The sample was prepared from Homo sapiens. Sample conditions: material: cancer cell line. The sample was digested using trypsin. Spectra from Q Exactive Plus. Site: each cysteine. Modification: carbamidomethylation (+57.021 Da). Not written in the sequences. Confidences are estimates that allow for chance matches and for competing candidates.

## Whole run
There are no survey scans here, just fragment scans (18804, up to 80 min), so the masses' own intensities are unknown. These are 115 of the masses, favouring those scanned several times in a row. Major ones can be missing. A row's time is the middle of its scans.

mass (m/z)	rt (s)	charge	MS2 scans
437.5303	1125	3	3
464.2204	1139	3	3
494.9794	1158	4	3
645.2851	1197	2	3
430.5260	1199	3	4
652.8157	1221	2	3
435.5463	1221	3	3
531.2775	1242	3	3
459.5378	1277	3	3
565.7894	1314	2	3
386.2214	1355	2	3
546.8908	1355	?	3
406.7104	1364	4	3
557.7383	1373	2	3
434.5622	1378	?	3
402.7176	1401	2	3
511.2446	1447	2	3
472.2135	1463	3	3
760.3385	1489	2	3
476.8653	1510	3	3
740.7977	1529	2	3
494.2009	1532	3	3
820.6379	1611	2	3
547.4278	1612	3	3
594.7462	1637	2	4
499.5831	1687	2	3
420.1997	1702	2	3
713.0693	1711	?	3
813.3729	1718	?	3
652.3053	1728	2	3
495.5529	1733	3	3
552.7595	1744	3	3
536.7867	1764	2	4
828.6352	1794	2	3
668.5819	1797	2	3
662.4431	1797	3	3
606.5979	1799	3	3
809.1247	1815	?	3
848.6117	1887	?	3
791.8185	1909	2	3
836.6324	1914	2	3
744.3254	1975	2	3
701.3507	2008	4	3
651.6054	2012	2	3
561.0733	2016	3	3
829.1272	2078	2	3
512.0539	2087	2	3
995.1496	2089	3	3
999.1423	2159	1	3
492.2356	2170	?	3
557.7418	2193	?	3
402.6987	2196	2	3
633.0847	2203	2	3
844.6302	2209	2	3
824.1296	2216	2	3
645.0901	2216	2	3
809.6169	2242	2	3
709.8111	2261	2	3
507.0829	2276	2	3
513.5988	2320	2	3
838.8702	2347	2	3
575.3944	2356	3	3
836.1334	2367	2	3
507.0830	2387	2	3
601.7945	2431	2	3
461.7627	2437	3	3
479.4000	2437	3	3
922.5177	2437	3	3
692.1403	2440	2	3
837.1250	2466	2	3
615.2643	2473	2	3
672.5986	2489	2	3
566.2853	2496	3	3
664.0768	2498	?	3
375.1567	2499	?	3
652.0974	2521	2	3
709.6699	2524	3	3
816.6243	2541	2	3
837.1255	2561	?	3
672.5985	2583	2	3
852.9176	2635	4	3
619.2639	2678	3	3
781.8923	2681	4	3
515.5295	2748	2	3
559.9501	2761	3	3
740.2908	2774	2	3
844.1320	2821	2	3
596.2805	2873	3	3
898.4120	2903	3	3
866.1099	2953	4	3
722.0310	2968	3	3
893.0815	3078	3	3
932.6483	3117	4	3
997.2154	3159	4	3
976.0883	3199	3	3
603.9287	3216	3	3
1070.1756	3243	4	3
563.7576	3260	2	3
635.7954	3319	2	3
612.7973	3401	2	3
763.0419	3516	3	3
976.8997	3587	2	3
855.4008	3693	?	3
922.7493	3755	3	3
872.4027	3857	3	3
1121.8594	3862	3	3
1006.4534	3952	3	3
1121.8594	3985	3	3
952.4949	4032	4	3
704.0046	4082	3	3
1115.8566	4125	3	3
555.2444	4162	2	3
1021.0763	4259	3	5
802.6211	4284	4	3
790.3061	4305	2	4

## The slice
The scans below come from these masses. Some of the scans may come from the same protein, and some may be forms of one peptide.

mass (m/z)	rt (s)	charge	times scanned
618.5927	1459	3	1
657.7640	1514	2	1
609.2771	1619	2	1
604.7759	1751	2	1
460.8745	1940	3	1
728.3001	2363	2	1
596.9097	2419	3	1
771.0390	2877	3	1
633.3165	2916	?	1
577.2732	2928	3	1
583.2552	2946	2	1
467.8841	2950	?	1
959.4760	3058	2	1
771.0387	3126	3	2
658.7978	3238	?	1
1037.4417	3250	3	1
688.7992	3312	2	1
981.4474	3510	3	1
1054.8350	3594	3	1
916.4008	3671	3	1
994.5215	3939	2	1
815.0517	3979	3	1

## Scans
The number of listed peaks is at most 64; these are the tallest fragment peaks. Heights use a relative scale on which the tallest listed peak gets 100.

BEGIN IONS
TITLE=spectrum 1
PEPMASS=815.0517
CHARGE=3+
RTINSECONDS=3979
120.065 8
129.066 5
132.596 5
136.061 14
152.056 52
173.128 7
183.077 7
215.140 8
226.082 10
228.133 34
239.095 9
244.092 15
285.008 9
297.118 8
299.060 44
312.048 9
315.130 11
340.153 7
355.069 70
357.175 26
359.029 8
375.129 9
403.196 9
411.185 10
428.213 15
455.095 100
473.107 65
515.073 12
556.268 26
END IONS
Peak annotations:
120.065 → y1 +T
228.133 → b2 +LN
357.175 → b3 +E
428.213 → b4 +A
556.268 → b5 +Q
215.140 → y2-H2O
411.185 → b4-NH3
297.118 → int(NEA-H2O)
315.130 → int(NEA)
Best match: LNEAQPSTIATSMRDS(ph)LIDSLT
Confidence in the match: less likely
Other possibilities: LNEAQPSTIATS(ph)MRDSLIDSLT (less likely); LNEAQPSTIATSMRDSLIDS(ph)LT (less likely); LNEAQPS(ph)TIATSMRDSLIDSLT (less likely)
Same sequence; the site is what is uncertain.
Protein: Eukaryotic translation initiation factor 6 (EIF6, P56537), if the peptide is right

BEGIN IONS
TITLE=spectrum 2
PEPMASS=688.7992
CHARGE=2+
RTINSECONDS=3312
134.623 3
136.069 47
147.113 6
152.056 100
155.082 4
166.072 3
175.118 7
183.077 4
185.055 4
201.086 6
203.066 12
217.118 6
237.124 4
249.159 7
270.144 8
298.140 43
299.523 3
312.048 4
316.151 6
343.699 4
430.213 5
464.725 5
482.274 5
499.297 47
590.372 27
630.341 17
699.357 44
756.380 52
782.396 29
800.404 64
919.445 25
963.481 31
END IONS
Peak annotations:
175.118 → y1 +R
499.297 → y4 +PNL
630.341 → y5 +M
203.066 → b2 +DS
316.151 → b3 +L
482.274 → y4-NH3
699.357 → y6-H3PO4
800.404 → y7-H3PO4
963.481 → y8-H3PO4
185.055 → b2-H2O
298.140 → b3-H2O
Best match: DSLYTS(ph)MPNLR
Confidence in the match: highly likely
Other possibilities: none
Protein: Adhesion G protein-coupled receptor L2 (ADGRL2, O95490)

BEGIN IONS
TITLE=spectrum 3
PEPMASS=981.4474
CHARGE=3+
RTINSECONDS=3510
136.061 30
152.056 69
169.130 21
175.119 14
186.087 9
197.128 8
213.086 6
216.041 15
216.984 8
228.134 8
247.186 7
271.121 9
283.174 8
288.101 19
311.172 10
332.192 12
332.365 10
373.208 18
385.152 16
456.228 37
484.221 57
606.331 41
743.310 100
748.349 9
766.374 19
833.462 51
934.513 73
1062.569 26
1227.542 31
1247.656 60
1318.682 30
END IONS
Peak annotations:
175.119 → y1 +R
606.331 → y5
833.462 → y8 +GGL
934.513 → y9 +T
1062.569 → y10 +Q
1247.656 → y13 +GGA
1318.682 → y14 +A
197.128 → b2 +VP
186.087 → int(AGG)
228.134 → int(VAG)
Best match: VPADQS(ph)PAGSGAYEDVAGGAQTGGLGFNLR
Confidence in the match: about even
Other possibilities: VPADQSPAGSGAY(ph)EDVAGGAQTGGLGFNLR (less likely); VPADQSPAGS(ph)GAYEDVAGGAQTGGLGFNLR (less likely)
Same sequence; the site is what is uncertain.
Protein: Tyrosine-protein phosphatase non-receptor type 18 (PTPN18, Q99952)

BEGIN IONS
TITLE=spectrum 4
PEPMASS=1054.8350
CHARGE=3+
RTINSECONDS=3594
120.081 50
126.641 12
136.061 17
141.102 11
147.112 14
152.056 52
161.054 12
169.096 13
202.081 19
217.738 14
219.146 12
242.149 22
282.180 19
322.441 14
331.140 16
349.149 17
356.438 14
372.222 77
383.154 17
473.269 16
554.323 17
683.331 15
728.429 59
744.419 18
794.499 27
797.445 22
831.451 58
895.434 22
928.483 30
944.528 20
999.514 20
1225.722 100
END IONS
Peak annotations:
147.112 → y1 +K
372.222 → y3 +PQ
473.269 → y4 +T
744.419 → y7 +ATV
831.451 → y8 +S
944.528 → y9 +L
202.081 → b2 +NS
349.149 → b3 +F
554.323 → y5-H2O
331.140 → b3-H2O
141.102 → int(PA-CO)
169.096 → int(PA)
282.180 → int(PAL)
120.081 → immonium F
Best match: NSFSFSDEKLNS(ph)PTDSTPALLSATVTPQK
Confidence in the match: about even
Other possibilities: NSFSFSDEKLNSPTDST(ph)PALLSATVTPQK (less likely); NSFSFS(ph)DEKLNSPTDSTPALLSATVTPQK (less likely); NSFSFSDEKLNSPTDS(ph)TPALLSATVTPQK (less likely)
Same sequence; the site is what is uncertain.
Protein: Regulator of cell cycle RGCC (RGCC, Q9H4X1)

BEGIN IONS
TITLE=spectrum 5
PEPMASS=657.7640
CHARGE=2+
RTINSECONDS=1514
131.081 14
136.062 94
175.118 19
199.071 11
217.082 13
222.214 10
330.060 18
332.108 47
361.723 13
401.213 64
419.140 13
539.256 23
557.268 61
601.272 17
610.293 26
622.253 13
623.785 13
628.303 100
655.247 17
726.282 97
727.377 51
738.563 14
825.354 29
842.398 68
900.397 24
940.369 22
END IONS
Peak annotations:
175.118 → y1 +R
401.213 → y3 +PE
655.247 → y5 +SS(ph)
726.282 → y6 +A
825.354 → y7 +V
940.369 → y8 +D
622.253 → y11 2+ +SSE
557.268 → y5-H3PO4
628.303 → y6-H3PO4
727.377 → y7-H3PO4
842.398 → y8-H3PO4
131.081 → a2
199.071 → int(SE-H2O)
217.082 → int(SE)
332.108 → int(SED)
419.140 → int(SSED)
Best match: ASSEDVASS(ph)PER
Confidence in the match: highly likely
Other possibilities: ASSEDVAS(ph)SPER (less likely)
Same sequence; the site is what is uncertain.
Protein: Leucine-rich melanocyte differentiation-associated protein (LRMDA, Q9H2I8)

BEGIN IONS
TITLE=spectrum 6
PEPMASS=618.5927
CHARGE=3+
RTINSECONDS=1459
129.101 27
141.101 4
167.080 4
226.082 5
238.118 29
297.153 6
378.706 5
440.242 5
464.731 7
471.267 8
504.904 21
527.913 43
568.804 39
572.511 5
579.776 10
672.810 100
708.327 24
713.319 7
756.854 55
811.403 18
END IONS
Peak annotations:
471.267 → y4
378.706 → y6 2+ +RE
464.731 → y8 2+ +GD
579.776 → y10 2+ +TE
672.810 → y12 2+ +GE
708.327 → y13 2+ +A
756.854 → y14 2+ +P
504.904 → y14 3+
297.153 → int(PQA)
Best match: SSS(ph)PAGETEGDREPQAR
Confidence in the match: about even
Other possibilities: S(ph)SSPAGETEGDREPQAR (less likely); SS(ph)SPAGETEGDREPQAR (less likely)
Same sequence; the site is what is uncertain.
Protein: Death-inducer obliterator 1 (DIDO1, Q9BTC0)

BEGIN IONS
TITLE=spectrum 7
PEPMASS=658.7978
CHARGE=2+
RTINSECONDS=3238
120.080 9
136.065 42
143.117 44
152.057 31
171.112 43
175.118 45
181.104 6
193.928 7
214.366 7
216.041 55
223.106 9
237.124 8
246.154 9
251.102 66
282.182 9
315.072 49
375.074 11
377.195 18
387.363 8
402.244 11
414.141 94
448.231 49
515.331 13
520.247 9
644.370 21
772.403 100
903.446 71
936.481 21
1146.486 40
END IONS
Peak annotations:
175.118 → y1 +R
246.154 → y2 +A
377.195 → y3 +M
448.231 → y4 +A
772.403 → y7 +NPI
903.446 → y8 +M
1146.486 → y9 +Y(ph)
171.112 → b2 +VA
414.141 → b3 +Y(ph)
143.117 → a2
282.182 → int(PIA)
315.072 → int(AY(ph))
375.074 → int(Y(ph)M)
216.041 → immonium Y(ph)
Best match: VAY(ph)MNPIAMAR
Confidence in the match: almost certain
Other possibilities: none
Protein: Protein FAM133A (FAM133A, Q8N9E0) (or a close relative)
Apparently also in the isolation window: DYTYEELLNR, 2+, precursor 658.31. Ions: y3 402.244, y4 515.331, y5 644.370, y7 936.481

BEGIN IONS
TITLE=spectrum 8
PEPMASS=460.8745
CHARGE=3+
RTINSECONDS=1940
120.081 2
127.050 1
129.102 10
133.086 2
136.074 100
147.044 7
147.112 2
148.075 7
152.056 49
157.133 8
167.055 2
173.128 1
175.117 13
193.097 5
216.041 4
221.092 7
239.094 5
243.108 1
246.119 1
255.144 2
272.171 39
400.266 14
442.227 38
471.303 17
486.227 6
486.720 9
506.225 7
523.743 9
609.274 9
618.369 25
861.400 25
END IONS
Peak annotations:
175.117 → y1 +R
272.171 → y2 +P
400.266 → y3 +K
471.303 → y4 +A
618.369 → y5 +F
861.400 → y6 +Y(ph)
523.743 → y8 2+ +GQ
609.274 → y11 2+ +GGG
221.092 → b2 +YG
255.144 → y2-NH3
486.720 → y7-NH3 2+
193.097 → a2
243.108 → int(GGQ)
120.081 → immonium F
136.074 → immonium Y
216.041 → immonium Y(ph)
Best match: YGGGGQY(ph)FAKPR
Confidence in the match: almost certain
Other possibilities: none
Protein: Heterogeneous nuclear ribonucleoprotein A1 (HNRNPA1, P09651)

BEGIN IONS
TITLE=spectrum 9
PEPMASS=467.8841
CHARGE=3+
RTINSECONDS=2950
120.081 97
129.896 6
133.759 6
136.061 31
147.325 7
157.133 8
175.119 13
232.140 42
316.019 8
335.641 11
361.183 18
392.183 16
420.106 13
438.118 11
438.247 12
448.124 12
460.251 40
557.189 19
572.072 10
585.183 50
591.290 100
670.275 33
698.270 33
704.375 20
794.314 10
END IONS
Peak annotations:
175.119 → y1 +R
232.140 → y2 +G
361.183 → y3 +E
460.251 → y4 +V
591.290 → y5 +M
704.375 → y6 +I
448.124 → b3 +FGY(ph)
585.183 → b4 +H
698.270 → b5 +I
557.189 → a4
670.275 → a5
438.118 → int(GY(ph)H)
120.081 → immonium F
Best match: FGY(ph)HIIMVEGR
Confidence in the match: almost certain
Other possibilities: none
Protein: Peptidyl-prolyl cis-trans isomerase NIMA-interacting 4 (PIN4, Q9Y237)

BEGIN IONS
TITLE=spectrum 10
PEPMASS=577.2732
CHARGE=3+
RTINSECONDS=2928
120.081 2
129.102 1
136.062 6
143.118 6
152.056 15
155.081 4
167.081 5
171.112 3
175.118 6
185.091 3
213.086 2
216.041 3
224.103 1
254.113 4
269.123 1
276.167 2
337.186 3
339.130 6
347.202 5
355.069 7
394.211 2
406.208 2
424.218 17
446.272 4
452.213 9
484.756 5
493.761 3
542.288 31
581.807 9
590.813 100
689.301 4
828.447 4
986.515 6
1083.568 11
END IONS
Peak annotations:
175.118 → y1 +R
828.447 → y7
986.515 → y9 +SA
493.761 → y9 2+
1083.568 → y10 +P
542.288 → y10 2+
590.813 → y11 2+ +P
406.208 → y7-NH3 2+
484.756 → y9-H2O 2+
581.807 → y11-H2O 2+
339.130 → b4-H3PO4
452.213 → b5-H3PO4
143.118 → int(GI-CO)
155.081 → int(PG)
167.081 → int(PS-H2O)
171.112 → int(GI)
185.091 → int(PS)
120.081 → immonium F
Best match: DS(ph)PGIPPSAGAHQLFR
Confidence in the match: highly likely
Other possibilities: none
Protein: Ribosomal protein S6 kinase alpha-1 (RPS6KA1, Q15418)

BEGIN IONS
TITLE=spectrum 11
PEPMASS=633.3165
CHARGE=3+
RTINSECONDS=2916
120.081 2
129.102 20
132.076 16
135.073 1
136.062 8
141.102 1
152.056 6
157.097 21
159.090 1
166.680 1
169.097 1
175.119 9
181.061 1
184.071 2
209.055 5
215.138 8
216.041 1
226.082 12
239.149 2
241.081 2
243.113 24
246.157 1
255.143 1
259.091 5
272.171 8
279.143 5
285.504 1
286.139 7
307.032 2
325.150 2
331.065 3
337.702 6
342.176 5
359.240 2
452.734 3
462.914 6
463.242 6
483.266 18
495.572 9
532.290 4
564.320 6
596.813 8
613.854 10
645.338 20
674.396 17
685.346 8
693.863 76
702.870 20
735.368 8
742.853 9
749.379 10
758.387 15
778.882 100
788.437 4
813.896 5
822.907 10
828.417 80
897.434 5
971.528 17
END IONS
Peak annotations:
175.119 → y1 +R
246.157 → y2 +A
359.240 → y3 +L
674.396 → y6 +PAF
337.702 → y6 2+
971.528 → y9 +PAE
564.320 → y10 2+ +R
613.854 → y11 2+ +V
735.368 → y12 2+ +Y(ph)
778.882 → y13 2+ +S
828.417 → y14 2+ +V
342.176 → b3 +NQV
226.082 → b2-NH3
325.150 → b3-NH3
141.102 → int(PA-CO)
169.097 → int(PA)
120.081 → immonium F
216.041 → immonium Y(ph)
Best match: NQVSY(ph)VRPAEPAFLAR
Confidence in the match: almost certain
Other possibilities: none
Protein: Uncharacterized protein KIAA1143 (KIAA1143, Q96AT1)

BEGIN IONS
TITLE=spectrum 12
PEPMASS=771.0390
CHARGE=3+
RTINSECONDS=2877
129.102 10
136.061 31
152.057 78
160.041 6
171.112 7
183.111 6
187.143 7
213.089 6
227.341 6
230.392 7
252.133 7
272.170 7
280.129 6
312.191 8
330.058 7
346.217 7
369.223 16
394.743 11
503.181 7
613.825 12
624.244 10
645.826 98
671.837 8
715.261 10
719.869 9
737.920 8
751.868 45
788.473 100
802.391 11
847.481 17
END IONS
Peak annotations:
272.170 → y2 +PR
369.223 → y3 +P
346.217 → y6 2+ +PPK
788.473 → y7 +P
394.743 → y7 2+
645.826 → y11 2+
751.868 → y13 2+ +PD
802.391 → y14 2+ +T
613.825 → y11-CH4SO 2+
719.869 → y13-CH4SO 2+
183.111 → b2-H3PO4
213.089 → int(PD)
312.191 → int(LTP)
503.181 → int(PEM(ox)E)
715.261 → int(PDPEM(ox)E)
Best match: LS(ph)SLNLTPDPEM(ox)EPPPKPPR
Confidence in the match: about even
Other possibilities: LSS(ph)LNLTPDPEM(ox)EPPPKPPR (less likely); LSSLNLT(ph)PDPEM(ox)EPPPKPPR (less likely)
Same sequence; the site is what is uncertain.
Protein: [F-actin]-monooxygenase MICAL1 (MICAL1, Q8TDZ2)

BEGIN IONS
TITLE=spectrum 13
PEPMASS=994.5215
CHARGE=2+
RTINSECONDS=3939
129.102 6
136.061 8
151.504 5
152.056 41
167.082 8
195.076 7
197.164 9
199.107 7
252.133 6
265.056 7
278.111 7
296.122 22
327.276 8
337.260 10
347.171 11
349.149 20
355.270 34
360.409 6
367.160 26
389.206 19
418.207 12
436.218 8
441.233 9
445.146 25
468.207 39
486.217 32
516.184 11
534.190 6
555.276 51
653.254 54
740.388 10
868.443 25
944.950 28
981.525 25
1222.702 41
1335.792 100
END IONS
Peak annotations:
389.206 → y4
653.254 → y6 +PS(ph)
355.270 → b3 +KII
1222.702 → b11
1335.792 → b12 +L
555.276 → y6-H3PO4
337.260 → b3-H2O
327.276 → a3
199.107 → int(PT)
265.056 → int(PS(ph))
441.233 → int(PTLE)
Best match: KIIPTLEEGLQLPS(ph)PTAT
Confidence in the match: about even
Other possibilities: none
Protein: Heterogeneous nuclear ribonucleoprotein K (HNRNPK, P61978), if the peptide is right

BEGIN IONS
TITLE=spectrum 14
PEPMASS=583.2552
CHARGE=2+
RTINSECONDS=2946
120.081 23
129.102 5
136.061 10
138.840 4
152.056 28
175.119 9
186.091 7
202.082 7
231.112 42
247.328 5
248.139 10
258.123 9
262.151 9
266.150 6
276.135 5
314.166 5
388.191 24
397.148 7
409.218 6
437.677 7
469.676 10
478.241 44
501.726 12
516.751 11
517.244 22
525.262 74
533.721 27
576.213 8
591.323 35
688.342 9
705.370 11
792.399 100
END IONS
Peak annotations:
175.119 → y1 +R
262.151 → y2 +S
409.218 → y3 +F
576.213 → y4 +S(ph)
276.135 → b2 +QF
478.241 → y4-H3PO4
591.323 → y5-H3PO4
705.370 → y6-H3PO4
792.399 → y7-H3PO4
258.123 → b2-H2O
248.139 → a2
202.082 → int(SN)
120.081 → immonium F
Best match: QFSNIS(ph)FSR
Confidence in the match: almost certain
Other possibilities: none
Protein: Trinucleotide repeat-containing gene 6A protein (TNRC6A, Q8NDV7)

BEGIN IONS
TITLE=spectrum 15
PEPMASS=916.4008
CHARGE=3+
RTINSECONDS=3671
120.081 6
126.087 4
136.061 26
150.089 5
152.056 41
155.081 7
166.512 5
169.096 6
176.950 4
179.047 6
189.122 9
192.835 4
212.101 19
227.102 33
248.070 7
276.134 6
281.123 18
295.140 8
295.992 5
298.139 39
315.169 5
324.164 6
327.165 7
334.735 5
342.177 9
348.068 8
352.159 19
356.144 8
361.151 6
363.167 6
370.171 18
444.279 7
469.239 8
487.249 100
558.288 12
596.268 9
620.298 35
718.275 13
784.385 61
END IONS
Peak annotations:
189.122 → y2 +AV
487.249 → y6
558.288 → y7 +A
784.385 → y9 +PE
276.134 → b2 +FQ
363.167 → b3 +S
315.169 → y4-H2O
469.239 → y6-H2O
212.101 → int(PGG)
298.139 → int(EPA)
356.144 → int(PEE)
361.151 → int(SCL)
370.171 → int(PGGSA)
718.275 → int(PES(ph)PQV)
120.081 → immonium F
Best match: FQSCLSPEEPAPES(ph)PQVPEAPGGSAV
Confidence in the match: about even
Other possibilities: FQSCLS(ph)PEEPAPESPQVPEAPGGSAV (less likely)
Same sequence; the site is what is uncertain.
Protein: TSC22 domain family protein 3 (TSC22D3, Q99576), if the peptide is right

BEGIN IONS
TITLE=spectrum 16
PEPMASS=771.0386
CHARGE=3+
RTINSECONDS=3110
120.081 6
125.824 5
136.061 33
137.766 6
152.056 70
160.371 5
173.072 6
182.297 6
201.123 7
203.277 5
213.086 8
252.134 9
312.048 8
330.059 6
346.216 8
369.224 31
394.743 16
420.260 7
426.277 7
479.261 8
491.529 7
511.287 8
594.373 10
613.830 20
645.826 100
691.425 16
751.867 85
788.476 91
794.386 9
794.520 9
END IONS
Peak annotations:
369.224 → y3 +PPR
594.373 → y5 +PK
691.425 → y6 +P
346.216 → y6 2+
788.476 → y7 +P
394.743 → y7 2+
645.826 → y11 2+
751.867 → y13 2+ +PD
201.123 → b2 +LS
613.830 → y11-CH4SO 2+
213.086 → int(PD)
420.260 → int(PPPK)
Best match: LSSLNLT(ph)PDPEM(ox)EPPPKPPR
Confidence in the match: about even
Other possibilities: LSS(ph)LNLTPDPEM(ox)EPPPKPPR (less likely)
Same sequence; the site is what is uncertain.
Protein: [F-actin]-monooxygenase MICAL1 (MICAL1, Q8TDZ2)

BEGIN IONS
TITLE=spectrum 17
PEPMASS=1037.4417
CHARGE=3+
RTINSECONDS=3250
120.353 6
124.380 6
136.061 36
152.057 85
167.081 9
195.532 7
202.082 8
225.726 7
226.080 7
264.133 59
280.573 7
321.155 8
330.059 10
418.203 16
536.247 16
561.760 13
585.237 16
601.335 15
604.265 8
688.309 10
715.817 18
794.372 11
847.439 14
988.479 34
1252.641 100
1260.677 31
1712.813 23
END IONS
Peak annotations: no ion series assigned
Best match: unknown

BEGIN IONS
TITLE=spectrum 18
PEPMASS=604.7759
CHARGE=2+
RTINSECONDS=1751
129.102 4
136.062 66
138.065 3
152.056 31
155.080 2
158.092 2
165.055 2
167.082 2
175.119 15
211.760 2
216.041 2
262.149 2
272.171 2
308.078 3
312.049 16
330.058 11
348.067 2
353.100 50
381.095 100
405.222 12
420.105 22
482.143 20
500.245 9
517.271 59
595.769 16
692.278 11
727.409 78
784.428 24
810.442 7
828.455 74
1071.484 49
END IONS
Peak annotations:
175.119 → y1 +R
262.149 → y2 +S
517.271 → y5 +PSA
727.409 → y7 +PL
828.455 → y8 +T
1071.484 → y9 +Y(ph)
381.095 → b2 +HY(ph)
482.143 → b3 +T
692.278 → b5 +PL
158.092 → y1-NH3
500.245 → y5-NH3
810.442 → y8-H2O
353.100 → a2
595.769 → p-H2O 2+
216.041 → immonium Y(ph)
Best match: HY(ph)TPLPSASR
Confidence in the match: almost certain
Other possibilities: none
Protein: Leucine-rich melanocyte differentiation-associated protein (LRMDA, Q9H2I8)

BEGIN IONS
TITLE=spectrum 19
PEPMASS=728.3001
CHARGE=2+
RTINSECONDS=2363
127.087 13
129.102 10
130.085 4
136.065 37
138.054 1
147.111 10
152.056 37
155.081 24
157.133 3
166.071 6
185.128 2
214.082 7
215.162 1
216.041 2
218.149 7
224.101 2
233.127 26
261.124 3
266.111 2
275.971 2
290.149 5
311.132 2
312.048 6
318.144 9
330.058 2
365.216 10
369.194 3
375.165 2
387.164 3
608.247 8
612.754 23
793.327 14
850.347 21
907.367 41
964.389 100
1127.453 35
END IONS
Peak annotations:
147.111 → y1 +K
218.149 → y2 +A
365.216 → y3 +F
608.247 → y4 +Y(ph)
793.327 → y6 +GQ
850.347 → y7 +G
907.367 → y8 +G
964.389 → y9 +G
1127.453 → y10 +Y
612.754 → y11 2+ +P
129.102 → y1-H2O
130.085 → y1-NH3
214.082 → b3-H2O
311.132 → b4-H2O
127.087 → int(GP-CO)
155.081 → int(GP)
233.127 → int(PY-CO)
261.124 → int(PY)
318.144 → int(GPY)
375.165 → int(GPYG)
216.041 → immonium Y(ph)
Best match: SSGPYGGGGQY(ph)FAK
Confidence in the match: almost certain
Other possibilities: none
Protein: Heterogeneous nuclear ribonucleoprotein A1 (HNRNPA1, P09651) (or a close relative)

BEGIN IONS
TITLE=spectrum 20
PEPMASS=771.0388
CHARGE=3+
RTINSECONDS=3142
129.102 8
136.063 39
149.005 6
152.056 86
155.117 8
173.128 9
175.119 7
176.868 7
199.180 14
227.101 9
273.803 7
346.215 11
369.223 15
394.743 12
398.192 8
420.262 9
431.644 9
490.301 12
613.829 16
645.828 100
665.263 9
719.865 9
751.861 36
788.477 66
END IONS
Peak annotations:
175.119 → y1 +R
369.223 → y3 +PP
346.215 → y6 2+ +PPK
788.477 → y7 +P
394.743 → y7 2+
645.828 → y11 2+
751.861 → y13 2+ +PD
613.829 → y11-CH4SO 2+
719.865 → y13-CH4SO 2+
173.128 → a2
227.101 → int(PE)
420.262 → int(PPPK)
Best match: LSSLNLT(ph)PDPEM(ox)EPPPKPPR
Confidence in the match: about even
Other possibilities: LS(ph)SLNLTPDPEM(ox)EPPPKPPR (less likely); LSS(ph)LNLTPDPEM(ox)EPPPKPPR (less likely)
Same sequence; the site is what is uncertain.
Protein: [F-actin]-monooxygenase MICAL1 (MICAL1, Q8TDZ2)

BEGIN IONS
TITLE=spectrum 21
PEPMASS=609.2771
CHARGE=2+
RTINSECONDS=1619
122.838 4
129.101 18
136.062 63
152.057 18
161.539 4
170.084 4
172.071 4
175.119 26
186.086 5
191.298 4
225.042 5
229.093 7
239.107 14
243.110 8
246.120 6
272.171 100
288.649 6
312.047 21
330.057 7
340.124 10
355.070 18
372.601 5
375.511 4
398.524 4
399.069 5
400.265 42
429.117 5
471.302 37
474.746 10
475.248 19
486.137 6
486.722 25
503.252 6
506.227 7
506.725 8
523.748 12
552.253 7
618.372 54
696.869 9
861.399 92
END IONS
Against scan 8, this peptide measures about 163.06 Da lighter. The peaks in common include scan 8's y1, y2, y3, y4, y5, y6 and y8 2+.
Peak annotations:
175.119 → y1 +R
272.171 → y2 +P
400.265 → y3 +K
471.302 → y4 +A
618.372 → y5 +F
861.399 → y6 +Y(ph)
523.748 → y8 2+ +GQ
552.253 → y9 2+ +G
172.071 → b3 +GGG
229.093 → b4 +G
486.722 → y7-NH3 2+
340.124 → b5-NH3
186.086 → int(GQ)
243.110 → int(GGQ)
429.117 → int(GQY(ph))
486.137 → int(GGQY(ph))
Best match: GGGGQY(ph)FAKPR
Confidence in the match: almost certain
Other possibilities: none
Protein: Heterogeneous nuclear ribonucleoprotein A1 (HNRNPA1, P09651) (or a close relative)

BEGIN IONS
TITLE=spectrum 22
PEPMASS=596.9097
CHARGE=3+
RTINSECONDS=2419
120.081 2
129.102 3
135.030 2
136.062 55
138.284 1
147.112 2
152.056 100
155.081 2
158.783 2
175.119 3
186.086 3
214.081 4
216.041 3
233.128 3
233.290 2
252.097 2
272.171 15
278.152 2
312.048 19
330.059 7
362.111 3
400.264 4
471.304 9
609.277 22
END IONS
Peak annotations:
175.119 → y1 +R
272.171 → y2 +P
400.264 → y3 +K
471.304 → y4 +A
609.277 → y11 2+
214.081 → b3-H3PO4
120.081 → immonium F
216.041 → immonium Y(ph)
Best match: SS(ph)GPYGGGGQY(ph)FAKPR
Confidence in the match: about even
Other possibilities: S(ph)SGPYGGGGQY(ph)FAKPR (less likely); SSGPY(ph)GGGGQY(ph)FAKPR (less likely)
Same sequence; the site is what is uncertain.
Protein: Heterogeneous nuclear ribonucleoprotein A1 (HNRNPA1, P09651)

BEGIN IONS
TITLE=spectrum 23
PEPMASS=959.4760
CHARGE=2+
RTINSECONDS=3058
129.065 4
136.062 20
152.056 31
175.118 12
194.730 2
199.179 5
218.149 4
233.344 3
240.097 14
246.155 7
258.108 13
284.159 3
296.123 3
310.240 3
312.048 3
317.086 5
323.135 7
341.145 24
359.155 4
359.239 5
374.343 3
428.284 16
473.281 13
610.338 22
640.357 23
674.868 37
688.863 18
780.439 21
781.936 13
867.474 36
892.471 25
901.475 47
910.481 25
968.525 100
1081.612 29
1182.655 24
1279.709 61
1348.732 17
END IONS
Peak annotations:
175.118 → y1 +R
246.155 → y2 +A
359.239 → y3 +I
473.281 → y4 +N
610.338 → y5 +H
780.439 → y7 +GL
867.474 → y8 +S
968.525 → y9 +T
1081.612 → y10 +I
1182.655 → y11 +T
1279.709 → y12 +P
640.357 → y12 2+
258.108 → b2 +EQ
359.155 → b3 +T
1348.732 → y13-H3PO4
674.868 → y13-H3PO4 2+
781.936 → y15-H3PO4 2+
240.097 → b2-H2O
341.145 → b3-H2O
910.481 → p-H3PO4 2+
Best match: EQTLS(ph)PTITSGLHNIAR
Confidence in the match: almost certain
Other possibilities: none
Protein: Protein transport protein Sec31A (SEC31A, O94979)

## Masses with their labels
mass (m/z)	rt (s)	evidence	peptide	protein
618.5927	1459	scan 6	SSS(ph)PAGETEGDREPQAR (site uncertain)	DIDO1
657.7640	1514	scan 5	ASSEDVASS(ph)PER (site uncertain)	LRMDA
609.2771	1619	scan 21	GGGGQY(ph)FAKPR	HNRNPA1 (or a close relative)
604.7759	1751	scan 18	HY(ph)TPLPSASR	LRMDA
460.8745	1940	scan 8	YGGGGQY(ph)FAKPR	HNRNPA1
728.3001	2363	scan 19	SSGPYGGGGQY(ph)FAK	HNRNPA1 (or a close relative)
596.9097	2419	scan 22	SS(ph)GPYGGGGQY(ph)FAKPR (site uncertain)	HNRNPA1
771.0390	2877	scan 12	LS(ph)SLNLTPDPEM(ox)EPPPKPPR (site uncertain)	MICAL1
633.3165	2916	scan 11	NQVSY(ph)VRPAEPAFLAR	KIAA1143
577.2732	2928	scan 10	DS(ph)PGIPPSAGAHQLFR	RPS6KA1
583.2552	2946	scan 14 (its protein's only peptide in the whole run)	QFSNIS(ph)FSR	TNRC6A (rests on one peptide)
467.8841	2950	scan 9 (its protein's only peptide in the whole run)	FGY(ph)HIIMVEGR	PIN4 (rests on one peptide)
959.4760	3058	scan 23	EQTLS(ph)PTITSGLHNIAR	SEC31A
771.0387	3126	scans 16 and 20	LSSLNLT(ph)PDPEM(ox)EPPPKPPR (site uncertain)	MICAL1
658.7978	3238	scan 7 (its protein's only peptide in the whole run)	VAY(ph)MNPIAMAR	FAM133A (or a close relative) (rests on one peptide)
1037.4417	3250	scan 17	unlabelled	-
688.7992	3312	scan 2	DSLYTS(ph)MPNLR	ADGRL2
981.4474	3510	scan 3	VPADQS(ph)PAGSGAYEDVAGGAQTGGLGFNLR (site uncertain)	PTPN18
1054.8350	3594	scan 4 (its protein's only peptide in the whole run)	NSFSFSDEKLNS(ph)PTDSTPALLSATVTPQK (site uncertain)	RGCC (rests on one peptide)
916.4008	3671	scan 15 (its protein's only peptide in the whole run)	FQSCLSPEEPAPES(ph)PQVPEAPGGSAV (only a guess)	TSC22D3, if the peptide is right (rests on one peptide)
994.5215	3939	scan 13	KIIPTLEEGLQLPS(ph)PTAT (uncertain)	HNRNPK, if the peptide is right
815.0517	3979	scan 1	LNEAQPSTIATSMRDS(ph)LIDSLT (only a guess)	EIF6, if the peptide is right

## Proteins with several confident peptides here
- Scans 5 and 18: 2 peptides of Leucine-rich melanocyte differentiation-associated protein (LRMDA, Q9H2I8). These scans cover residues 145-166 of its 198 residues.
- Scans 8, 19, 21 and 22: 4 peptides of Heterogeneous nuclear ribonucleoprotein A1 (HNRNPA1, P09651). These scans cover residues 337-352 of its 372 residues. 2 of the peptides could also come from a close relative.